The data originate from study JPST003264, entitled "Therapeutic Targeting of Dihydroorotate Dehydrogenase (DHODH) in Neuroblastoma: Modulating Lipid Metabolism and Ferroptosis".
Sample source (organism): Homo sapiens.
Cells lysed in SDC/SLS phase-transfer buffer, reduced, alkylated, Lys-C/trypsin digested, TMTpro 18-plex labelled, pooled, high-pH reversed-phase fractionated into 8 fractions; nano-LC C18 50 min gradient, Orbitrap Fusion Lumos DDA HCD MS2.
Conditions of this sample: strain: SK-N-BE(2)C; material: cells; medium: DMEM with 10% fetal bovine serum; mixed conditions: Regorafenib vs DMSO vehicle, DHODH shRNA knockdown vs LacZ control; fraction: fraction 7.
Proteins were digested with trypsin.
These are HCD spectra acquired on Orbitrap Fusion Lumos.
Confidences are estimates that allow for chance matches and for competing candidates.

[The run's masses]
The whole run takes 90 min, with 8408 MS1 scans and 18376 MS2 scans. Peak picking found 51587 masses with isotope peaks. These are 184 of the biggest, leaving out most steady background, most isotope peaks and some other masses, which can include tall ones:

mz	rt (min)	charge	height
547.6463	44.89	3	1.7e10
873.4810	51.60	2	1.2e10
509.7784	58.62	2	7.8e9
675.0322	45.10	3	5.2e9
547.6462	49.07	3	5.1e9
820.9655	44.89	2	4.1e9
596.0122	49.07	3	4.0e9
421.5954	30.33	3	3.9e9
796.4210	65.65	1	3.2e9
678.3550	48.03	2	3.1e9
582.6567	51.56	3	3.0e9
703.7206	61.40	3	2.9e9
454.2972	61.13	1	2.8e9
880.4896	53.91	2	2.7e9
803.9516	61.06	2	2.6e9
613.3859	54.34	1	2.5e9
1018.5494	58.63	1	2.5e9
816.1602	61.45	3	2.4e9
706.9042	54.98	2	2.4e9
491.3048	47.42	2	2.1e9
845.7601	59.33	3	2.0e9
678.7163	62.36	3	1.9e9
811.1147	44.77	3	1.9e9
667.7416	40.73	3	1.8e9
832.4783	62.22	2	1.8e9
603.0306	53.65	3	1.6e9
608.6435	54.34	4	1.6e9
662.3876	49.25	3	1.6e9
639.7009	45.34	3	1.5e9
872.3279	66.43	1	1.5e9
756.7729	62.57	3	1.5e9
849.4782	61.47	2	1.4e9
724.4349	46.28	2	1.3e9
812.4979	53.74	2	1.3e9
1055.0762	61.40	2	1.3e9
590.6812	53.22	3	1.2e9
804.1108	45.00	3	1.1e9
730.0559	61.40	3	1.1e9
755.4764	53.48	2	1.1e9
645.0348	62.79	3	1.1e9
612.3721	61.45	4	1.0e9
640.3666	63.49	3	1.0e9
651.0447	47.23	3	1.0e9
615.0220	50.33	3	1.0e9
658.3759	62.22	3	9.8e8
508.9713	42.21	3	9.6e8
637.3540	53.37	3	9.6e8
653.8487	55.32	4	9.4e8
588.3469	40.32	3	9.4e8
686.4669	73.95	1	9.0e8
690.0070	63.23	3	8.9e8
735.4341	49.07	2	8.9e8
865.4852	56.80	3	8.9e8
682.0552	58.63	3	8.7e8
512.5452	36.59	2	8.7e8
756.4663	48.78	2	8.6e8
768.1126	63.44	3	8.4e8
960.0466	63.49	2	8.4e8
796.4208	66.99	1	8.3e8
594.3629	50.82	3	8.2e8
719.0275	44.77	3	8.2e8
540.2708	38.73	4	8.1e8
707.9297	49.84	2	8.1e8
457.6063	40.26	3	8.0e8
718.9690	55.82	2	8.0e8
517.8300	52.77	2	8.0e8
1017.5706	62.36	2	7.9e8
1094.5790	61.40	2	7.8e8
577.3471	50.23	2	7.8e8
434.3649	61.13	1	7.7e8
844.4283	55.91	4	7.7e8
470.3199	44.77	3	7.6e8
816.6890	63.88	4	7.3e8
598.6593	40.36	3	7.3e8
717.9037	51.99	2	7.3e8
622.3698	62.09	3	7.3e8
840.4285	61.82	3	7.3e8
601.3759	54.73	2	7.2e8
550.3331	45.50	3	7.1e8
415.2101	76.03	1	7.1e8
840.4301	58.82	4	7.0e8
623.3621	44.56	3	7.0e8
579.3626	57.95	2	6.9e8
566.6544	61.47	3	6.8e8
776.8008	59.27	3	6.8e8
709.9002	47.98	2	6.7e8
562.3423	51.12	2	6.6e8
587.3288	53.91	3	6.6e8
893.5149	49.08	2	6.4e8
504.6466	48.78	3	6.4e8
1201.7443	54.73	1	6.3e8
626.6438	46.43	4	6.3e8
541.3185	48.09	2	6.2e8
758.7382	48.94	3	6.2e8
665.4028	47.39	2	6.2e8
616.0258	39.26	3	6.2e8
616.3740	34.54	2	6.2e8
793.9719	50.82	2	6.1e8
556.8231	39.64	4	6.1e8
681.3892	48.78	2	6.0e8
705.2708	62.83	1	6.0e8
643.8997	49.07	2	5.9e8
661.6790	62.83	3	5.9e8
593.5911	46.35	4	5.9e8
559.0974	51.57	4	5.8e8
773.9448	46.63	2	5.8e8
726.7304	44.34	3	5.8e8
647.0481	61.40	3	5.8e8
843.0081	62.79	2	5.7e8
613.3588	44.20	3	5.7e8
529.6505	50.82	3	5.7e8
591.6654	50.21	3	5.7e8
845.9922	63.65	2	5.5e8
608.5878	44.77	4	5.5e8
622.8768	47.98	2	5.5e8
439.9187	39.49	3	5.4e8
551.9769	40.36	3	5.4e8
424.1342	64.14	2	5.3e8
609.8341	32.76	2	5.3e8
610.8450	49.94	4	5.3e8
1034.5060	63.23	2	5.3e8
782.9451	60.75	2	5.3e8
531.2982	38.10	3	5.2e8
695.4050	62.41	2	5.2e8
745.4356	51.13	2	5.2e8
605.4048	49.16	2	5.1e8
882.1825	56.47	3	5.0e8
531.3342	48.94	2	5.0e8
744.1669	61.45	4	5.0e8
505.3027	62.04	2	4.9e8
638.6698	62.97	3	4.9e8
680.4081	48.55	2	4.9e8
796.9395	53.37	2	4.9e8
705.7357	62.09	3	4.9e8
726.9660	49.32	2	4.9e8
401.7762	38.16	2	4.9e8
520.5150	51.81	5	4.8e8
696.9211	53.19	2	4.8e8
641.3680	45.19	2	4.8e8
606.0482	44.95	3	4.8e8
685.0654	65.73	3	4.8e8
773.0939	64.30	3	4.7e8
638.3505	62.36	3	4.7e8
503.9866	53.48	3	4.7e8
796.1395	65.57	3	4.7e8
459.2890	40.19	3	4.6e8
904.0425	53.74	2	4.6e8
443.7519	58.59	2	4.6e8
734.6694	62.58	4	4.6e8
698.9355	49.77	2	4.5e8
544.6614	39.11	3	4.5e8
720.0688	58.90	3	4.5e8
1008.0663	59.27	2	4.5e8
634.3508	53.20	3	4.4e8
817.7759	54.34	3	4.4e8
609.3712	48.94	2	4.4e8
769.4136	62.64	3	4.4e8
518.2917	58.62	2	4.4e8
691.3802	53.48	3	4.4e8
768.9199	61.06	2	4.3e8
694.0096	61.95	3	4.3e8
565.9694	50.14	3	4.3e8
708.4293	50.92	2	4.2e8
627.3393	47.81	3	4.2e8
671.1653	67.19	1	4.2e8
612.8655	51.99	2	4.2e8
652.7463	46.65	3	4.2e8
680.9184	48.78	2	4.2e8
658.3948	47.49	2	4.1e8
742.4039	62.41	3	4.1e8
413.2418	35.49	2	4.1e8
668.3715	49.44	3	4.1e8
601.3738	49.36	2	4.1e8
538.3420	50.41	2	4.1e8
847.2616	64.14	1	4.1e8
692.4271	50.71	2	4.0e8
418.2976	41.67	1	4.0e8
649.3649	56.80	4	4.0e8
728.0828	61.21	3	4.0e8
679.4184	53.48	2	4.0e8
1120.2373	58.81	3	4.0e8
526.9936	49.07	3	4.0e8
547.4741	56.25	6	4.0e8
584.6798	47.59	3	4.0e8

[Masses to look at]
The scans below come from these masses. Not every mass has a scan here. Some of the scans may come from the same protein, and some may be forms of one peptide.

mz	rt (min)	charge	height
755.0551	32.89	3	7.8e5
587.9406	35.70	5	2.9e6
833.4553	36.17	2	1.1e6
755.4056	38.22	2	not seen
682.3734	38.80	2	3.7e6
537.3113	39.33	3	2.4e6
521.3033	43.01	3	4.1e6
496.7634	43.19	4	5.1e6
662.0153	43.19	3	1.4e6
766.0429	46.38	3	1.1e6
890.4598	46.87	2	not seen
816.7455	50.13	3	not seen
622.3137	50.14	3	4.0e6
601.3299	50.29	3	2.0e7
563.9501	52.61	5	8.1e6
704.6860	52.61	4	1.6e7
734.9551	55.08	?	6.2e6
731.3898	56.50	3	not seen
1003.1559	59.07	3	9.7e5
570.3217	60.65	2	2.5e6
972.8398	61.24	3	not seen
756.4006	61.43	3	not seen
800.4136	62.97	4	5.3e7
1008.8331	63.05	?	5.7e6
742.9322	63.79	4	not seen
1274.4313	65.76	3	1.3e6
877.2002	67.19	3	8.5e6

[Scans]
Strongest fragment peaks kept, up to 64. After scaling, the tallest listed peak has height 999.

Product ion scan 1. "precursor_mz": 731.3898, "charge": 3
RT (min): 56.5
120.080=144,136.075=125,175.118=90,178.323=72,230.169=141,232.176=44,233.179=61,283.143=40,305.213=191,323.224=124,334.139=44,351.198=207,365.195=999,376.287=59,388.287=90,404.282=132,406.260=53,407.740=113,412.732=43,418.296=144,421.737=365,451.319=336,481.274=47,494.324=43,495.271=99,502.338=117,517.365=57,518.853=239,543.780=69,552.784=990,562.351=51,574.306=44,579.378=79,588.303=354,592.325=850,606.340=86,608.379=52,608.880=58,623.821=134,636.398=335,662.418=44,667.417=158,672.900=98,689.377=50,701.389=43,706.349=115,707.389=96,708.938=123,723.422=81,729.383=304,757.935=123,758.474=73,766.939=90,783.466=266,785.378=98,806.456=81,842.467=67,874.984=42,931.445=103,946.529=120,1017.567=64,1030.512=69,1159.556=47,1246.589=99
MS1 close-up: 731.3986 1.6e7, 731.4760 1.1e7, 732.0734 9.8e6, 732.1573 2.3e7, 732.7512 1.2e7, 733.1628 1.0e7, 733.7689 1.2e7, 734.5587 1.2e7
Annotated peaks: y1 at 451.32; y2 at 579.38; y3 at 636.40; y4 at 783.47; y5 at 946.53; y6 at 1017.57; b1 at 406.26; b3 at 592.33; b4 at 729.38; b4^2 at 365.20; b5 at 842.47; b5^2 at 421.74; b6^2 at 495.27; b7^2 at 552.78; b8^2 at 588.30; b9^2 at 623.82; y2-NH3 at 562.35; b5-H2O^2 at 412.73; b7-H2O^2 at 543.78; a4 at 701.39; int FDA at 334.14; Imm-F at 120.08; Imm-Y at 136.08; cleaved tag at 305.21
Proposed peptide: (tmtpro)-TADHLFDAAYFGQK(tmtpro) (prob. 0.99)

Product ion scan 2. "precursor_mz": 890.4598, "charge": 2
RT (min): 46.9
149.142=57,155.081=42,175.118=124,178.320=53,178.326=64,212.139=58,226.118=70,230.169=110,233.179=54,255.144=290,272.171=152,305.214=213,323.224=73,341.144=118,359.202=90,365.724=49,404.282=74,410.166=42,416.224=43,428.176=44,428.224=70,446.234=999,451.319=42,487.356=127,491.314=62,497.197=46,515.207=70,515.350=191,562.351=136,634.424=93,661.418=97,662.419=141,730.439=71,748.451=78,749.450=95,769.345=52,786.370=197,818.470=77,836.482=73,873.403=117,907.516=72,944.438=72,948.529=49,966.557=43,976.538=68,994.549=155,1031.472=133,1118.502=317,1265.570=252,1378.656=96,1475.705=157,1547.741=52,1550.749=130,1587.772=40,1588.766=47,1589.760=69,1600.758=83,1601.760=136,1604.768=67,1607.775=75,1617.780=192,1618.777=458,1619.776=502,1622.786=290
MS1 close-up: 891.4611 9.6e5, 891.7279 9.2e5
Annotated peaks: y1 at 175.12; y2 at 272.17; y3 at 359.20; y4 at 446.23; y7 at 786.37; y8 at 873.40; y9 at 944.44; y10 at 1031.47; y11 at 1118.50; y12 at 1265.57; y13 at 1378.66; b2 at 515.35; b3 at 662.42; b4 at 749.45; b5 at 836.48; b6 at 907.52; b7 at 994.55; y2-NH3 at 255.14; y4-H2O at 428.22; y7-NH3 at 769.35; b5-H2O at 818.47; b7-H2O at 976.54; b13-NH3 at 1588.77; a2 at 487.36; a3 at 634.42; a7 at 966.56; int PQ at 226.12; int PQD at 341.14; int SPQD at 428.18; int PQDSS at 515.21; cleaved tag at 305.21; b13-NH3 isotope at 1589.76
Proposed peptide: (tmtpro)-PLFSSASPQDSSPR (prob. 0.99)

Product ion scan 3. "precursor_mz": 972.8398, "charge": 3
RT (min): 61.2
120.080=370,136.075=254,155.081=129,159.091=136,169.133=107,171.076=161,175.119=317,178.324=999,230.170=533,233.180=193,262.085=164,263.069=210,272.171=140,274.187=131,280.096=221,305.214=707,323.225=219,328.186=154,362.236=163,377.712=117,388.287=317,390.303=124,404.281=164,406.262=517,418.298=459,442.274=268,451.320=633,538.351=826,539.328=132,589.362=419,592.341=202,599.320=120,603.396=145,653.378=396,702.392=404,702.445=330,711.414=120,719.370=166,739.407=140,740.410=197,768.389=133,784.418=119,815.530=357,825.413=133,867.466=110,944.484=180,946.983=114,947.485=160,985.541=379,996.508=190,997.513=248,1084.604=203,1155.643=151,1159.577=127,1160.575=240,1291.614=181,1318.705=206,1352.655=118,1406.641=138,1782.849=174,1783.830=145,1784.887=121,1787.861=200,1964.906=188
Annotated peaks: y1 at 175.12; y2 at 274.19; y10 at 985.54; y11 at 1084.60; y12 at 1155.64; y13 at 1318.71; y18 at 1964.91; b1 at 404.28; b3 at 589.36; b4 at 702.45; b5 at 815.53; int VEV at 328.19; Imm-Y at 136.08; cleaved tag at 305.21
Proposed peptide: (tmtpro)-VGQILHPEEC(cam)MYAVGQGALGVEVR (prob. 0.90)

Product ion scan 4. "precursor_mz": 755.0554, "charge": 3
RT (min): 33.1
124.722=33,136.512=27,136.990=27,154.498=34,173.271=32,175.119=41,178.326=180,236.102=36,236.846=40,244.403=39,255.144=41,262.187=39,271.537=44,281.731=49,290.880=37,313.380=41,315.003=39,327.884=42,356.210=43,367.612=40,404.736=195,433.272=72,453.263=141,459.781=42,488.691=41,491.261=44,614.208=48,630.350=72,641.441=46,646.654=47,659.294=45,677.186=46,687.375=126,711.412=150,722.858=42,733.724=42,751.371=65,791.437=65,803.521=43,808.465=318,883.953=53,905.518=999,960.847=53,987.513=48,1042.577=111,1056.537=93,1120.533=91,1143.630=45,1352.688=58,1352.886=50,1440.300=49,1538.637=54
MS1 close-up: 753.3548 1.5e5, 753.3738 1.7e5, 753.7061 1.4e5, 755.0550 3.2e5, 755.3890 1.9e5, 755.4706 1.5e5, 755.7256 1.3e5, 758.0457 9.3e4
Annotated peaks: y1 at 175.12; y6 at 711.41; y6^2 at 356.21; y7 at 808.47; y7^2 at 404.74; y8 at 905.52; y8^2 at 453.26; y9 at 1042.58; y10 at 1143.63; b1 at 433.27; b4 at 751.37; b8 at 1120.53; y2-NH3 at 255.14; y7-NH3 at 791.44; b3-CH4SO at 630.35; b4-CH4SO at 687.38; b8-CH4SO at 1056.54; precursor-CH4SO^3 at 733.72
Proposed peptide: (tmtpro)-QNM(ox)GPSGQTHPPPQTLPR (prob. 0.90)

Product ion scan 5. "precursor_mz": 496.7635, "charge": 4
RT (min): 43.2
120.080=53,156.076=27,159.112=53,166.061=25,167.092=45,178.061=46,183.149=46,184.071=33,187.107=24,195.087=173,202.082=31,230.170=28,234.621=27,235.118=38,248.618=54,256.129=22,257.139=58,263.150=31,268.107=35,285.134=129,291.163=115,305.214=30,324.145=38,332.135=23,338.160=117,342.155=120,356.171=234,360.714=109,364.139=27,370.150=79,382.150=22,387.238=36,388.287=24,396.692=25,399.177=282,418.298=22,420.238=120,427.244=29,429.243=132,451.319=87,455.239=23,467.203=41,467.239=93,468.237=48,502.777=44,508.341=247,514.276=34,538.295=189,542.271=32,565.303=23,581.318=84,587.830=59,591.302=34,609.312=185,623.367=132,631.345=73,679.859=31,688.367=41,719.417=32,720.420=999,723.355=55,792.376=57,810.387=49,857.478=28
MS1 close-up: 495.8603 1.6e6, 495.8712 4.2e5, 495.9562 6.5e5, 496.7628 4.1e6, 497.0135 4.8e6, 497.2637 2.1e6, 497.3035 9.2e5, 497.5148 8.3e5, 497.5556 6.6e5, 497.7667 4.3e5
Annotated peaks: y1 at 451.32; y2 at 508.34; y3 at 623.37; y4 at 720.42; y4^2 at 360.71; y5 at 857.48; y5^2 at 429.24; y6^2 at 502.78; y7^2 at 538.30; y8^2 at 587.83; y9^2 at 631.35; y10^2 at 688.37; b2 at 195.09; b3 at 342.16; b4 at 399.18; b5^2 at 248.62; b6 at 609.31; b7 at 723.36; b8 at 810.39; y5-H2O^2 at 420.24; y10-NH3^2 at 679.86; b3-H2O at 324.15; b6-H2O at 591.30; b8-H2O at 792.38; b8-H2O^2 at 396.69; a2 at 167.09; a6 at 581.32; int SV-CO at 159.11; int NS-H2O at 184.07; int SV at 187.11; int NS at 202.08; int HP at 235.12; int HF-CO at 257.14; int HF at 285.13; int AFH at 356.17; int VAFH at 455.24; Imm-F at 120.08; cleaved tag at 305.21
Proposed peptide: GHFGPINSVAFHPDGK(tmtpro) (prob. 0.99)

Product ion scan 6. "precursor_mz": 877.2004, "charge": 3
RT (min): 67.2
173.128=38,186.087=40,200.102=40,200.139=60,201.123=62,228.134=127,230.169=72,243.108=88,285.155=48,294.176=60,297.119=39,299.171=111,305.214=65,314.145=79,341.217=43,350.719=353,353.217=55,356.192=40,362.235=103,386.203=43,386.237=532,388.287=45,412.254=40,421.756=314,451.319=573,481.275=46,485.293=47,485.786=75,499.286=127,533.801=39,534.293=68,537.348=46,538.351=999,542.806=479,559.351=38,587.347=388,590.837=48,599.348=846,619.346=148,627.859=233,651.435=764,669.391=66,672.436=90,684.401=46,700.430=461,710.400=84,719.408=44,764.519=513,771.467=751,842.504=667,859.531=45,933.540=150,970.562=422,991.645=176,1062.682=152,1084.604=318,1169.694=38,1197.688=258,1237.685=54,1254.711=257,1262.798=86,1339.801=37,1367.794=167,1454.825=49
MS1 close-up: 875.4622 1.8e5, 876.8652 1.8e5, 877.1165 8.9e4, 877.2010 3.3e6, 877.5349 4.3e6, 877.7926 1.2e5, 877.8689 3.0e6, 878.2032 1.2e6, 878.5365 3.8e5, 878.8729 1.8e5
Annotated peaks: y1 at 451.32; y2 at 538.35; y3 at 651.44; y4 at 764.52; y6 at 991.65; y7 at 1062.68; y9 at 1262.80; b1 at 362.24; b3 at 587.35; b4 at 700.43; b5 at 771.47; b6 at 842.50; b7 at 970.56; b8 at 1084.60; b9 at 1197.69; b10 at 1254.71; b11 at 1367.79; b12 at 1454.83; b10-NH3 at 1237.69; a3 at 559.35; a4 at 672.44; a9 at 1169.69; a11 at 1339.80; int IS-CO at 173.13; int AN at 186.09; int AQ at 200.10; int NL-CO at 200.14; int IS at 201.12; int NL at 228.13; int QN at 243.11; int NLG at 285.16; int LAN at 299.17; int AQN at 314.15; int NLL at 341.22; int QNL at 356.19; int SLAN at 386.20; int LANL at 412.25; int PQLAA at 481.28; cleaved tag at 305.21
Proposed peptide: (tmtpro)-GPQLAAQNLGISLANLLLSK(tmtpro) (prob. 0.99)

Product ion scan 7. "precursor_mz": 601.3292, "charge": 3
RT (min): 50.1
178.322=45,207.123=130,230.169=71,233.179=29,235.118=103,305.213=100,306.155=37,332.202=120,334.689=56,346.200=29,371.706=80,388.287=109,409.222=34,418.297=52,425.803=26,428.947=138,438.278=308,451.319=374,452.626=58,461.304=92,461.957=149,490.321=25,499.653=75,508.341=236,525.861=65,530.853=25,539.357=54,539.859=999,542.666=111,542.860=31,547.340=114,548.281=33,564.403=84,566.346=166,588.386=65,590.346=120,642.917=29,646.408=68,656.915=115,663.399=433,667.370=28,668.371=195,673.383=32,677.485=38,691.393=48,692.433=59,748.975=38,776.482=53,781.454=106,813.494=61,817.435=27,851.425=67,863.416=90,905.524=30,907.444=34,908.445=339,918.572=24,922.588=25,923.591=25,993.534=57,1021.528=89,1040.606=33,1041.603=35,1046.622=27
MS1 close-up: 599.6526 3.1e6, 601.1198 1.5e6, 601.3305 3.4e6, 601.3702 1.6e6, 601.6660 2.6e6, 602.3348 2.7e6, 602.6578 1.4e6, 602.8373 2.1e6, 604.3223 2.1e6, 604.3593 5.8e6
Annotated peaks: y1 at 451.32; y2 at 508.34; y3 at 668.37; y3^2 at 334.69; y4 at 781.45; b2 at 461.30; b3 at 590.35; b4 at 691.39; b5 at 851.43; b6 at 908.45; b7 at 1021.53; b4-H2O at 673.38; a4 at 663.40; a7 at 993.53; cleaved tag at 305.21
Proposed peptide: (tmtpro)-GVETC(cam)GILC(cam)GK(tmtpro) (prob. 0.99)

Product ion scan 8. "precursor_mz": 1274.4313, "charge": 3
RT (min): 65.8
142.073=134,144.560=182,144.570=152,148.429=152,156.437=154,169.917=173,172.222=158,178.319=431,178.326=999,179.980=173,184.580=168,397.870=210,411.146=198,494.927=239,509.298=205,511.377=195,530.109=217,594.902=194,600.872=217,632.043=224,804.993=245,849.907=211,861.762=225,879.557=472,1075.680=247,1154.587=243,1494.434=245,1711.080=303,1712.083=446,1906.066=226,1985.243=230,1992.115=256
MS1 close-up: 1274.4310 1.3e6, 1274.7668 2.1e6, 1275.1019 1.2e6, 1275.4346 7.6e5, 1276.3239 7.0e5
Annotated peaks: nothing assigned
Proposed peptide: not identified

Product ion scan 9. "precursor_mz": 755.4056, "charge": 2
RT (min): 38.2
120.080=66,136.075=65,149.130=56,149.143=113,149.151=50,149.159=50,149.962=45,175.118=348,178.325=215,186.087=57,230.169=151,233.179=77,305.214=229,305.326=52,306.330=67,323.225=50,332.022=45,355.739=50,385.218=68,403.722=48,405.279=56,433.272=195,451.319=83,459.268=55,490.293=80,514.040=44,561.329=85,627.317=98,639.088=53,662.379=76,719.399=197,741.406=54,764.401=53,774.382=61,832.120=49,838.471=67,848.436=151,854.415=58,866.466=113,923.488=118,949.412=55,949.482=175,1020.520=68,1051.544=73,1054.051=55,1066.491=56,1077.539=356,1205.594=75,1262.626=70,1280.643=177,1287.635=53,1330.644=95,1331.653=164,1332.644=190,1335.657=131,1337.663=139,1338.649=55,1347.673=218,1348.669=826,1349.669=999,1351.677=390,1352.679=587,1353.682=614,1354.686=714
Annotated peaks: y1 at 175.12; y4 at 459.27; y8 at 848.44; y9 at 949.48; y10 at 1020.52; y11 at 1077.54; b1 at 433.27; b2 at 490.29; b3 at 561.33; b4 at 662.38; b5 at 719.40; b6 at 866.47; b7 at 923.49; b8 at 1051.54; y3-NH3 at 385.22; y6-NH3 at 627.32; y7-NH3 at 774.38; b10-NH3 at 1205.59; a1 at 405.28; a6 at 838.47; Imm-F at 120.08; cleaved tag at 305.21
Proposed peptide: (tmtpro)-QGATGFGQGNIR (prob. 0.99)

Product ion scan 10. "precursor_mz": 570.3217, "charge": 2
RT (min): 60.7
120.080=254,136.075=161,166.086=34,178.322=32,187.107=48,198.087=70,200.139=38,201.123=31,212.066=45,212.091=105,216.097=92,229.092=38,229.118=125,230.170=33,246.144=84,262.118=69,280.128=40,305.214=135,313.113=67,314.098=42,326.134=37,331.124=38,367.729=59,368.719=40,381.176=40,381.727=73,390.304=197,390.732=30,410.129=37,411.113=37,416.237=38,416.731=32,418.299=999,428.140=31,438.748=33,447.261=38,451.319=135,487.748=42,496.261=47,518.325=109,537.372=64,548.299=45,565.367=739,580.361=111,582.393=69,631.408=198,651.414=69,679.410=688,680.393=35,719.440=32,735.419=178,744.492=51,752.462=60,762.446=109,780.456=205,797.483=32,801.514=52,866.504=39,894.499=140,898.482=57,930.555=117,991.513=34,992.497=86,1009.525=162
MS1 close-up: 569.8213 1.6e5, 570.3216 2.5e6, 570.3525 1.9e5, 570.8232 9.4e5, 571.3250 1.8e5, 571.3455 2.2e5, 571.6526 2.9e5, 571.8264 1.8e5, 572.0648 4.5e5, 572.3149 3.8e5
Annotated peaks: y2 at 246.14; b1 at 418.30; b2 at 565.37; b3 at 679.41; b4 at 780.46; b5 at 894.50; y2-NH3 at 229.12; b4-H2O at 762.45; b6-NH3 at 991.51; a1 at 390.30; a2 at 537.37; a3 at 651.41; a4 at 752.46; a5 at 866.50; int NT-H2O at 198.09; int NT at 216.10; int NN at 229.09; int FN at 262.12; Imm-F at 120.08; cleaved tag at 305.21
Proposed peptide: (tmtpro)-IFNTNNL (prob. 0.90)

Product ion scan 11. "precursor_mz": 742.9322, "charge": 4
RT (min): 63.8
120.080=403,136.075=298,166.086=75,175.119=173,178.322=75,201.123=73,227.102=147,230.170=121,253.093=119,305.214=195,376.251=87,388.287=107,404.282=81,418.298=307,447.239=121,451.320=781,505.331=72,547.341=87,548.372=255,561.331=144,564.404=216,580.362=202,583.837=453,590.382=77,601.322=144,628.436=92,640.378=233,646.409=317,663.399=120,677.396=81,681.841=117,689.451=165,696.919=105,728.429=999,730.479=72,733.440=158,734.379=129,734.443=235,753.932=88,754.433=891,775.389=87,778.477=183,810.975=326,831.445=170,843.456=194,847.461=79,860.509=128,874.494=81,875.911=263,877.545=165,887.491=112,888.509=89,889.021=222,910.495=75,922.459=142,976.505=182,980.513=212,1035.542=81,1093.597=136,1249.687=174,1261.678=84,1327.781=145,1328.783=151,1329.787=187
Annotated peaks: y1 at 175.12; y6 at 728.43; y7 at 843.46; y8 at 980.51; y9 at 1093.60; y11 at 1249.69; b1 at 376.25; b5^2 at 583.84; b6^2 at 640.38; b7^2 at 696.92; b8^2 at 754.43; b9^2 at 810.98; b10^2 at 860.51; b11^2 at 889.02; cleaved tag at 305.21
Proposed peptide: (tmtpro)-AK(tmtpro)DQDILDLVGVLHDPETLLR (prob. 0.90)

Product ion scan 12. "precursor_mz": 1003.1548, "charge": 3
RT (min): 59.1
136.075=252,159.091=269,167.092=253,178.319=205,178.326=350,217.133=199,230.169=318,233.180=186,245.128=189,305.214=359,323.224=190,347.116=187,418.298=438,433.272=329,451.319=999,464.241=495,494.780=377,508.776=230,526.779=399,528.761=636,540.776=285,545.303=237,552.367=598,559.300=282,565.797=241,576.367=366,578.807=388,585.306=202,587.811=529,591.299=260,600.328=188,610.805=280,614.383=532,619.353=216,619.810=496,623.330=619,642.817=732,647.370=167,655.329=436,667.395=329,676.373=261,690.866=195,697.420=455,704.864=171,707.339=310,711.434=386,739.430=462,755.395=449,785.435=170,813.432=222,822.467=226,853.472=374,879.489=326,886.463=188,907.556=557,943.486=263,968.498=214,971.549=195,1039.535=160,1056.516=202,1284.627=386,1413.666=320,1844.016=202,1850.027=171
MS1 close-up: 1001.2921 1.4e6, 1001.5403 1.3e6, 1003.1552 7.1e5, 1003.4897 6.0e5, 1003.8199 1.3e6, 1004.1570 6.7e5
Annotated peaks: y1 at 451.32; y2 at 552.37; y3 at 667.40; y4 at 853.47; y5 at 968.50; y6 at 1039.54; y9 at 1413.67; y9^2 at 707.34; b1 at 418.30; b3 at 576.37; b4 at 739.43; b5 at 886.46; b6 at 943.49; b7^2 at 540.78; b8^2 at 591.30; b9^2 at 619.81; b10^2 at 655.33; b11^2 at 704.86; b5-CH4SO at 822.47; b6-CH4SO at 879.49; b9-H2O^2 at 610.81; a4 at 711.43; Imm-Y at 136.08; Imm-W at 159.09; cleaved tag at 305.21
Proposed peptide: (tmtpro)-LGTYM(ox)GHTGAVWC(cam)VDADWDTK(tmtpro) (prob. 0.99)

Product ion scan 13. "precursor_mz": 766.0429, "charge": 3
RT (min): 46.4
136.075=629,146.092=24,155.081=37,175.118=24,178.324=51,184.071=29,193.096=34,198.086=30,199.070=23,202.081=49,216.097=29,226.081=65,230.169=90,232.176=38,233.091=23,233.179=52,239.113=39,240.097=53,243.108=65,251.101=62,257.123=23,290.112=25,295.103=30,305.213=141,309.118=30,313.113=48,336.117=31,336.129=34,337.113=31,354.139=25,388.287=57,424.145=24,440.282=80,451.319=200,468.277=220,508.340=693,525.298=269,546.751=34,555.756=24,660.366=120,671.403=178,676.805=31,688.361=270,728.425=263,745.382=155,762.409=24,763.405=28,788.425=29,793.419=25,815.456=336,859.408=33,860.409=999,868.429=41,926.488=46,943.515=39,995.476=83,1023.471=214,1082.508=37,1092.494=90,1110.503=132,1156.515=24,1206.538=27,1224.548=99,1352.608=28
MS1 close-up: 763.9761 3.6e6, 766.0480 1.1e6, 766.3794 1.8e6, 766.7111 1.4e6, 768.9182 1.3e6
Annotated peaks: nothing assigned
Proposed peptide: unidentified

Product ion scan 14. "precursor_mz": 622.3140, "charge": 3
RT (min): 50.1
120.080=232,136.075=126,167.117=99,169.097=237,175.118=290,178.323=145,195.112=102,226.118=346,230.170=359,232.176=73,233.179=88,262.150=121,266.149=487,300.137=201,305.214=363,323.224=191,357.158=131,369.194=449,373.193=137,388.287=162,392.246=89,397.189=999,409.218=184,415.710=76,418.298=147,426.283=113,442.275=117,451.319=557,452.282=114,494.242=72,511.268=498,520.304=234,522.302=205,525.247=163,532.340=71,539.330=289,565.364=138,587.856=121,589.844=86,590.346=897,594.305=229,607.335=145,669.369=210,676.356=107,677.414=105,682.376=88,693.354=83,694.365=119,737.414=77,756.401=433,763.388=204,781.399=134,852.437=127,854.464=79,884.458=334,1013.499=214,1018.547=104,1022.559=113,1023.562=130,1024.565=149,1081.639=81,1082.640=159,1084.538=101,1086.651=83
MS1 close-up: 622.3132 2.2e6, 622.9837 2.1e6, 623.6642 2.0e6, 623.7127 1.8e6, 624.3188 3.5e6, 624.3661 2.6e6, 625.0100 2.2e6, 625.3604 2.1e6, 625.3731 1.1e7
Annotated peaks: y1 at 175.12; y2 at 262.15; y3 at 409.22; y4 at 522.30; y5 at 669.37; y6 at 756.40; y7 at 884.46; y8 at 1013.50; y9 at 1084.54; b1 at 392.25; b2 at 520.30; b3 at 607.34; b4 at 694.37; b5 at 781.40; b6 at 852.44; b4-H2O at 676.36; b5-H2O at 763.39; Imm-F at 120.08; cleaved tag at 305.21
Proposed peptide: (tmtpro)-SQSSSAEQSFLFSR (prob. 0.99)

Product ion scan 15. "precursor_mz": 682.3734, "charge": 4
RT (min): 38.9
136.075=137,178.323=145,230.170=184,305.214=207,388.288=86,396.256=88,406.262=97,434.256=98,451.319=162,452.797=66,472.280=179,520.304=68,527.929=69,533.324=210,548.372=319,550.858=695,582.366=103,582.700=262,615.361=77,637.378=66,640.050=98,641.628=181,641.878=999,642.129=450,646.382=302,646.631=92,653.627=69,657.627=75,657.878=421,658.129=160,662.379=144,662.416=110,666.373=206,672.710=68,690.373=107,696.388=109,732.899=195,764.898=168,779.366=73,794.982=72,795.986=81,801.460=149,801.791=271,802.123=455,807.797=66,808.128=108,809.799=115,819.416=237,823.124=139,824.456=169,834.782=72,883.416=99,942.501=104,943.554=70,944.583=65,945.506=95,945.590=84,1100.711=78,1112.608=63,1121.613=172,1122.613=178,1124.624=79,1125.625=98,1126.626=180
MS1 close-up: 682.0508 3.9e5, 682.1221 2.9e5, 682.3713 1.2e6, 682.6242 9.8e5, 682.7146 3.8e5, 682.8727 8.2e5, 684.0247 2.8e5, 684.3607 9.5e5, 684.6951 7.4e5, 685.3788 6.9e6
Annotated peaks: nothing assigned
Proposed peptide: none found

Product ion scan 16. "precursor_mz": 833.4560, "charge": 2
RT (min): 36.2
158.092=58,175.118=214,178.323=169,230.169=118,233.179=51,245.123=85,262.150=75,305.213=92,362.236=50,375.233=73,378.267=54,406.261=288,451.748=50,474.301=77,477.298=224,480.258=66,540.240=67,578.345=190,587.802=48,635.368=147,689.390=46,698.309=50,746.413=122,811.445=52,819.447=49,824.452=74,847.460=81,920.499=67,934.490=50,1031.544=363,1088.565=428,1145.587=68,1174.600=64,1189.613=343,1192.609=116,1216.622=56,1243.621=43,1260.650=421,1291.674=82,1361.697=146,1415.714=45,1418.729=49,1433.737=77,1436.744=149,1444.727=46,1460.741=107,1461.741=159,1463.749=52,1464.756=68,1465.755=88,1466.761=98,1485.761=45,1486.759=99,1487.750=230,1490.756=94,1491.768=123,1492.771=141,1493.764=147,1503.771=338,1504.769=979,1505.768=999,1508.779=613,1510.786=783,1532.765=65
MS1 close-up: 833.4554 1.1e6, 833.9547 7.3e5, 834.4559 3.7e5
Annotated peaks: y1 at 175.12; y2 at 262.15; y3 at 375.23; y4 at 474.30; y7 at 689.39; y8 at 746.41; y9 at 847.46; y10 at 934.49; y11 at 1031.54; y12 at 1088.57; y13 at 1189.61; y14 at 1260.65; b1 at 406.26; b2 at 477.30; b3 at 578.35; b4 at 635.37; b6 at 819.45; b7 at 920.50; b11 at 1192.61; b12 at 1291.67; y1-NH3 at 158.09; y2-NH3 at 245.12; y14-NH3 at 1243.62; b11-H2O at 1174.60; a1 at 378.27; precursor-H2O^2 at 824.45; cleaved tag at 305.21
Proposed peptide: (tmtpro)-TATGPSTGGGTVISR (prob. 0.99)

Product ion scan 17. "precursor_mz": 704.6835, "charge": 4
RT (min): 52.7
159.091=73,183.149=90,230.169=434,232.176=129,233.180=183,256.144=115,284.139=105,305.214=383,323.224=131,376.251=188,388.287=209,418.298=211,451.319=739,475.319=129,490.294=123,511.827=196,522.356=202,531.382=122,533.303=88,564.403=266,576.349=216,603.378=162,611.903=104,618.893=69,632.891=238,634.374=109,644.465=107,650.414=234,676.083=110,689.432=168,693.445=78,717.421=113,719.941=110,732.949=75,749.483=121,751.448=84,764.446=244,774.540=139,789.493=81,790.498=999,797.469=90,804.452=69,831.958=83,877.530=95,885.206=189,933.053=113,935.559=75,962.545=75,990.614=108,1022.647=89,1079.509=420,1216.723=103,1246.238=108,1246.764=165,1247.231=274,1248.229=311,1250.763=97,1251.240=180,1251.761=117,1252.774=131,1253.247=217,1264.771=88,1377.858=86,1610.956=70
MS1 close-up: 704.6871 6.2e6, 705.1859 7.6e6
Annotated peaks: y1 at 451.32; y2 at 564.40; y3 at 693.45; y4 at 790.50; y5^2 at 611.90; y7^2 at 719.94; b1 at 376.25; b2 at 475.32; b4 at 1022.65; b4^2 at 511.83; b5^2 at 576.35; b6 at 1264.77; b6^2 at 632.89; b7 at 1377.86; b7^2 at 689.43; b8^2 at 732.95; b9^2 at 797.47; b10^3 at 676.08; b12^3 at 751.45; b6-H2O at 1246.76; cleaved tag at 305.21
Proposed peptide: (tmtpro)-AVK(tmtpro)DELLSEK(tmtpro)PEIK(tmtpro) (prob. 0.99)

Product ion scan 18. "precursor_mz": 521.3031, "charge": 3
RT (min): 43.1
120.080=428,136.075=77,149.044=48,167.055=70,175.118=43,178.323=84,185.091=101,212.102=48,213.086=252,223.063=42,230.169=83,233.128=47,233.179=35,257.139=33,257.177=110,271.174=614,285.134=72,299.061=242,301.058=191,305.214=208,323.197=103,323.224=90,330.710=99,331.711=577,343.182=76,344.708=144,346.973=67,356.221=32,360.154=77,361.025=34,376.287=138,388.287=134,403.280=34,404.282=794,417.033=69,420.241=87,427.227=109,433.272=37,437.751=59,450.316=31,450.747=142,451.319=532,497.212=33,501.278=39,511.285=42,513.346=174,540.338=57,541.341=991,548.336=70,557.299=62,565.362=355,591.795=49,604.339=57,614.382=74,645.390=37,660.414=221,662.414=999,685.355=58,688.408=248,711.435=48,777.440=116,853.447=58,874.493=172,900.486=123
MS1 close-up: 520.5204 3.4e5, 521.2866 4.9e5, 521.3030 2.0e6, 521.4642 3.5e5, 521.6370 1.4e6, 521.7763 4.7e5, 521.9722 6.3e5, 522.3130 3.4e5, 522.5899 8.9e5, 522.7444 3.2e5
Annotated peaks: y1 at 451.32; y2 at 565.36; y3 at 662.41; y3^2 at 331.71; y4 at 777.44; y5 at 874.49; y5^2 at 437.75; y6^2 at 511.29; b1 at 404.28; b2 at 541.34; b2^2 at 271.17; b3 at 688.41; b3^2 at 344.71; b5 at 900.49; b5^2 at 450.75; y2-NH3 at 548.34; y3-NH3 at 645.39; y3-NH3^2 at 323.20; a1 at 376.29; a2 at 513.35; a3 at 660.41; int PD-CO at 185.09; int PN at 212.10; int PD at 213.09; int HF-CO at 257.14; int HF at 285.13; int FPD at 360.15; int HFPD at 497.21; Imm-F at 120.08; cleaved tag at 305.21
Proposed peptide: (tmtpro)-VHFPDPNK(tmtpro) (prob. 0.99)

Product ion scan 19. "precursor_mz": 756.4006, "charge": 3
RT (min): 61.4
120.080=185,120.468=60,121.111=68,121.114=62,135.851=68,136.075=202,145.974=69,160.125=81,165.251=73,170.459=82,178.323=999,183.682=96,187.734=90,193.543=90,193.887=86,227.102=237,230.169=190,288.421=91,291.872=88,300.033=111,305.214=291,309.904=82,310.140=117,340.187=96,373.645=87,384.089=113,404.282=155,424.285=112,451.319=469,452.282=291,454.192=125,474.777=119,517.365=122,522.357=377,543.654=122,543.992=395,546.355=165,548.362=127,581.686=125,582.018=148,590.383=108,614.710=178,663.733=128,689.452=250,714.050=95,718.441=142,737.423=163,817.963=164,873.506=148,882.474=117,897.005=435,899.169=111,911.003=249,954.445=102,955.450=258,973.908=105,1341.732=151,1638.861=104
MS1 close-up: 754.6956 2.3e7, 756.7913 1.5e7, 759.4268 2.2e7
Annotated peaks: nothing assigned
Proposed peptide: no peptide assigned

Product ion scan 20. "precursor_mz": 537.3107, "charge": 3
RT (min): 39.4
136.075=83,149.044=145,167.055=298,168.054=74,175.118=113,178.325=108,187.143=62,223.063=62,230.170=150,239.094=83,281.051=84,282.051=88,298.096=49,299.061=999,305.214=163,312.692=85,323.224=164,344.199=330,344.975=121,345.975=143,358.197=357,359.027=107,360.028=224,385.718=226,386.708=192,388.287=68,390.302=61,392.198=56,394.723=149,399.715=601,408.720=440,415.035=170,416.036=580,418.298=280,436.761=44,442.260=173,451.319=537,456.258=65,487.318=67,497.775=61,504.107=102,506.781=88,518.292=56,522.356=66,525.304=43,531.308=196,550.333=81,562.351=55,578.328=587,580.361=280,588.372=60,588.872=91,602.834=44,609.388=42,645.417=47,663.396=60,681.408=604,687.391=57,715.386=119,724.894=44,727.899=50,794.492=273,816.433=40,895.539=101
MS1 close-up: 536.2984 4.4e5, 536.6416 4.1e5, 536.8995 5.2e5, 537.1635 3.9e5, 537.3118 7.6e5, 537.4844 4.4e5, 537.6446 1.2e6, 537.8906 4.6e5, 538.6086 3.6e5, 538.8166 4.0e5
Annotated peaks: y1 at 451.32; y2 at 580.36; y3 at 681.41; y4 at 794.49; y5 at 895.54; b1 at 418.30; b2 at 578.33; b3 at 715.39; b3^2 at 358.20; b4 at 816.43; b4^2 at 408.72; y2-H2O at 562.35; y3-H2O at 663.40; b4-H2O^2 at 399.72; b5-H2O^2 at 456.26; b6-H2O^2 at 506.78; a1 at 390.30; a2 at 550.33; a3 at 687.39; precursor-H2O^3 at 531.31; int C(cam)H at 298.10; cleaved tag at 305.21
Proposed peptide: (tmtpro)-IC(cam)HTLTEK(tmtpro) (prob. 0.99)

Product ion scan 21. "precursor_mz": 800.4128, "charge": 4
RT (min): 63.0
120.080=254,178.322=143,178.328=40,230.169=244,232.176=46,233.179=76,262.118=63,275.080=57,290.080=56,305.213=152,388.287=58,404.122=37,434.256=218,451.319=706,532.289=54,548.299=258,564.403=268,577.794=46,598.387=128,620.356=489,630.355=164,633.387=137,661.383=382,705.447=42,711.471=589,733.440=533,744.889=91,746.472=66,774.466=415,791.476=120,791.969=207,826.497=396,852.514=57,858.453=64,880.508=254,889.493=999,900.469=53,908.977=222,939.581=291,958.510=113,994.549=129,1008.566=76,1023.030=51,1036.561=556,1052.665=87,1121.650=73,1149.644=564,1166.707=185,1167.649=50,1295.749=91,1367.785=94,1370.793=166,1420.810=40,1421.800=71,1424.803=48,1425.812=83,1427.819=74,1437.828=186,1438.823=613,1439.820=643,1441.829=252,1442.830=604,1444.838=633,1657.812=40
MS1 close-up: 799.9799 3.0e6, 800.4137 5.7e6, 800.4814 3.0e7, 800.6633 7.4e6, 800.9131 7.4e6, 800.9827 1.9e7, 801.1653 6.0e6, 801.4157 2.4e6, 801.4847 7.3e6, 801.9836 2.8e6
Annotated peaks: y1 at 451.32; y2 at 598.39; y7^2 at 630.36; y9^2 at 744.89; y11^2 at 858.45; y12^2 at 908.98; y13^2 at 958.51; y14^2 at 1023.03; b3 at 620.36; b4 at 733.44; b5 at 880.51; b6 at 994.55; y12-NH3^2 at 900.47; a4 at 705.45; a5 at 852.51; int NC(cam)E at 404.12; Imm-F at 120.08; cleaved tag at 305.21
Proposed peptide: (tmtpro)-SLDLFNC(cam)EVTNLNDYRENVFK(tmtpro) (prob. 0.99)

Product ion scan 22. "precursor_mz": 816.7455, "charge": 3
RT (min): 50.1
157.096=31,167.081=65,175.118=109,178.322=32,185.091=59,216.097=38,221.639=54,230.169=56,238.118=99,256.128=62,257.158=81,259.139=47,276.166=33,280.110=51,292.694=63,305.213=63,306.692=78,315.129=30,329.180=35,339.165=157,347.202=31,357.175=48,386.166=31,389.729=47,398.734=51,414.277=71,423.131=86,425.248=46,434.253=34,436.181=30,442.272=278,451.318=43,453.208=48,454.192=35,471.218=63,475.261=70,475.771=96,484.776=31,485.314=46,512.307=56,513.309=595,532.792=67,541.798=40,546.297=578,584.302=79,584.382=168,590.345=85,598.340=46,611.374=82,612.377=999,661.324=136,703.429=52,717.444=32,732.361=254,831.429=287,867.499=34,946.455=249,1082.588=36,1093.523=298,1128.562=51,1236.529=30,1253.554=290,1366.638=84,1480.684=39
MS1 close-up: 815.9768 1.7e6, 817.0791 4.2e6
Annotated peaks: y1 at 175.12; y2 at 276.17; y3 at 347.20; y5 at 475.26; y6 at 546.30; y7 at 661.32; y8 at 732.36; y9 at 831.43; y10 at 946.46; y11 at 1093.52; y12 at 1253.55; y13 at 1366.64; y14 at 1480.68; b1 at 442.27; b1^2 at 221.64; b2 at 513.31; b2^2 at 257.16; b3 at 612.38; b3^2 at 306.69; b5^2 at 398.73; b6 at 867.50; b6^2 at 434.25; b7^2 at 484.78; b8 at 1082.59; b8^2 at 541.80; b9^2 at 598.34; y2-NH3 at 259.14; y12-NH3 at 1236.53; b5-H2O^2 at 389.73; b6-H2O^2 at 425.25; b7-H2O^2 at 475.77; b8-H2O^2 at 532.79; b20-H2O^2 at 1128.56; a1 at 414.28; a2 at 485.31; a3 at 584.38; int PS-CO at 157.10; int PS-H2O at 167.08; int PS at 185.09; int TN at 216.10; int PSA-H2O at 238.12; int PSA at 256.13; int ADAG at 315.13; int TNL at 329.18; int PSAT at 357.18; int C(cam)FD at 423.13; int PSATN at 471.22; int PSATNL at 584.30; cleaved tag at 305.21
Proposed peptide: (tmtpro)-HAVPSATNLC(cam)FDVADAGAATR (prob. 0.99)

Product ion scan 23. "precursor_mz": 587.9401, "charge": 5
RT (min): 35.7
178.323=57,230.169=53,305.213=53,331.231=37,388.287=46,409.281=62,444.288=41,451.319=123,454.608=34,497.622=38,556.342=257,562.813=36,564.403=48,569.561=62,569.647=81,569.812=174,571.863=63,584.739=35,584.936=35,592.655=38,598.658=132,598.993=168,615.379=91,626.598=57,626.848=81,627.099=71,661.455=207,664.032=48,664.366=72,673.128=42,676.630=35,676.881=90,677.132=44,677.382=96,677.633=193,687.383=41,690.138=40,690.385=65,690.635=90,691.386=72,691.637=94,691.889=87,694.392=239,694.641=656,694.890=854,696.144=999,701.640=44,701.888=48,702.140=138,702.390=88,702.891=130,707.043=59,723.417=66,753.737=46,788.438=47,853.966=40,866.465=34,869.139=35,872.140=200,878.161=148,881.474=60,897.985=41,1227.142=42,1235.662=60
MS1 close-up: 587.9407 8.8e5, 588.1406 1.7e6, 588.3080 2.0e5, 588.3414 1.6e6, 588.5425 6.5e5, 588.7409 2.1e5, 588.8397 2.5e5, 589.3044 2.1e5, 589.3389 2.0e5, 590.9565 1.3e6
Annotated peaks: y1 at 451.32; y2 at 564.40; y3 at 661.46; y3^2 at 331.23; y4^2 at 409.28; y7^2 at 571.86; y8^2 at 615.38; y10^2 at 723.42; b6^3 at 454.61; b7^3 at 497.62; b9^2 at 853.97; b9^3 at 569.65; b10^3 at 598.66; b12^3 at 664.03; b13^3 at 707.04; cleaved tag at 305.21; b10^3 isotope at 598.99; b12^3 isotope at 664.37
Proposed peptide: (tmtpro)-RPNK(tmtpro)QEESESPVERPLK(tmtpro) (prob. 0.99)

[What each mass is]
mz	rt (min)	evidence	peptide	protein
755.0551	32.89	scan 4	(tmtpro)-QNM(ox)GPSGQTHPPPQTLPR	RBM12
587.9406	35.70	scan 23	(tmtpro)-RPNK(tmtpro)QEESESPVERPLK(tmtpro)	SRPK1
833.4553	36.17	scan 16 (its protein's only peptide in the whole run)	(tmtpro)-TATGPSTGGGTVISR	ZNF687 (rests on one peptide)
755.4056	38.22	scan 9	(tmtpro)-QGATGFGQGNIR	HPDL
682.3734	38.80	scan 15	unknown	-
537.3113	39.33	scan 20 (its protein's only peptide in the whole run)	(tmtpro)-IC(cam)HTLTEK(tmtpro)	TMEM98 (rests on one peptide)
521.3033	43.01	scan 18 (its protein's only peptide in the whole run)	(tmtpro)-VHFPDPNK(tmtpro)	UBE2F (rests on one peptide)
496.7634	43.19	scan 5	GHFGPINSVAFHPDGK(tmtpro)	EIF3I
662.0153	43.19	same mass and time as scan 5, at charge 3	GHFGPINSVAFHPDGK(tmtpro)	EIF3I
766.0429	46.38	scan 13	unknown	-
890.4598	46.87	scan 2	(tmtpro)-PLFSSASPQDSSPR	NFIB
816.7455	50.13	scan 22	(tmtpro)-HAVPSATNLC(cam)FDVADAGAATR	HPDL
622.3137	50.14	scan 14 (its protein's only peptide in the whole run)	(tmtpro)-SQSSSAEQSFLFSR	MAD1L1 (rests on one peptide)
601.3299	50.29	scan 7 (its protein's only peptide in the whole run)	(tmtpro)-GVETC(cam)GILC(cam)GK(tmtpro)	STAMBP (rests on one peptide)
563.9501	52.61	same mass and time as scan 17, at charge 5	(tmtpro)-AVK(tmtpro)DELLSEK(tmtpro)PEIK(tmtpro)	NFIB
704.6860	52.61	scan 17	(tmtpro)-AVK(tmtpro)DELLSEK(tmtpro)PEIK(tmtpro)	NFIB
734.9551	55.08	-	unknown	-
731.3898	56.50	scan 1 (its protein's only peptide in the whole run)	(tmtpro)-TADHLFDAAYFGQK(tmtpro)	POLR3A (rests on one peptide)
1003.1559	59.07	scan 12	(tmtpro)-LGTYM(ox)GHTGAVWC(cam)VDADWDTK(tmtpro)	EIF3I
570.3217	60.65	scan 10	(tmtpro)-IFNTNNL	UGP2
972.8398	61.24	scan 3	(tmtpro)-VGQILHPEEC(cam)MYAVGQGALGVEVR	HMBS
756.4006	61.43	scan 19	unknown	-
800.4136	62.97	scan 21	(tmtpro)-SLDLFNC(cam)EVTNLNDYRENVFK(tmtpro)	ANP32A
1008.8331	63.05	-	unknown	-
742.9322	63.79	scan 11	(tmtpro)-AK(tmtpro)DQDILDLVGVLHDPETLLR	HMBS
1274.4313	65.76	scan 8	unknown	-
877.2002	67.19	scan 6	(tmtpro)-GPQLAAQNLGISLANLLLSK(tmtpro)	HMBS

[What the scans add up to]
- Scans 2 and 17: 2 peptides of Nuclear factor 1 B-type (NFIB, O00712). These scans cover residues 56-69 and 322-335 of its 420 residues.
- Scans 3, 6 and 11: 3 peptides of Porphobilinogen deaminase (HMBS, P08397). These scans cover residues 202-246 and 326-345 of its 361 residues.
- Scans 5 and 12: 2 peptides of Eukaryotic translation initiation factor 3 subunit I (EIF3I, Q13347). These scans cover residues 45-65 and 283-298 of its 325 residues.
- Scans 9 and 22: 2 peptides of 4-hydroxyphenylpyruvate dioxygenase-like protein (HPDL, Q96IR7). These scans cover residues 73-93 and 344-355 of its 371 residues.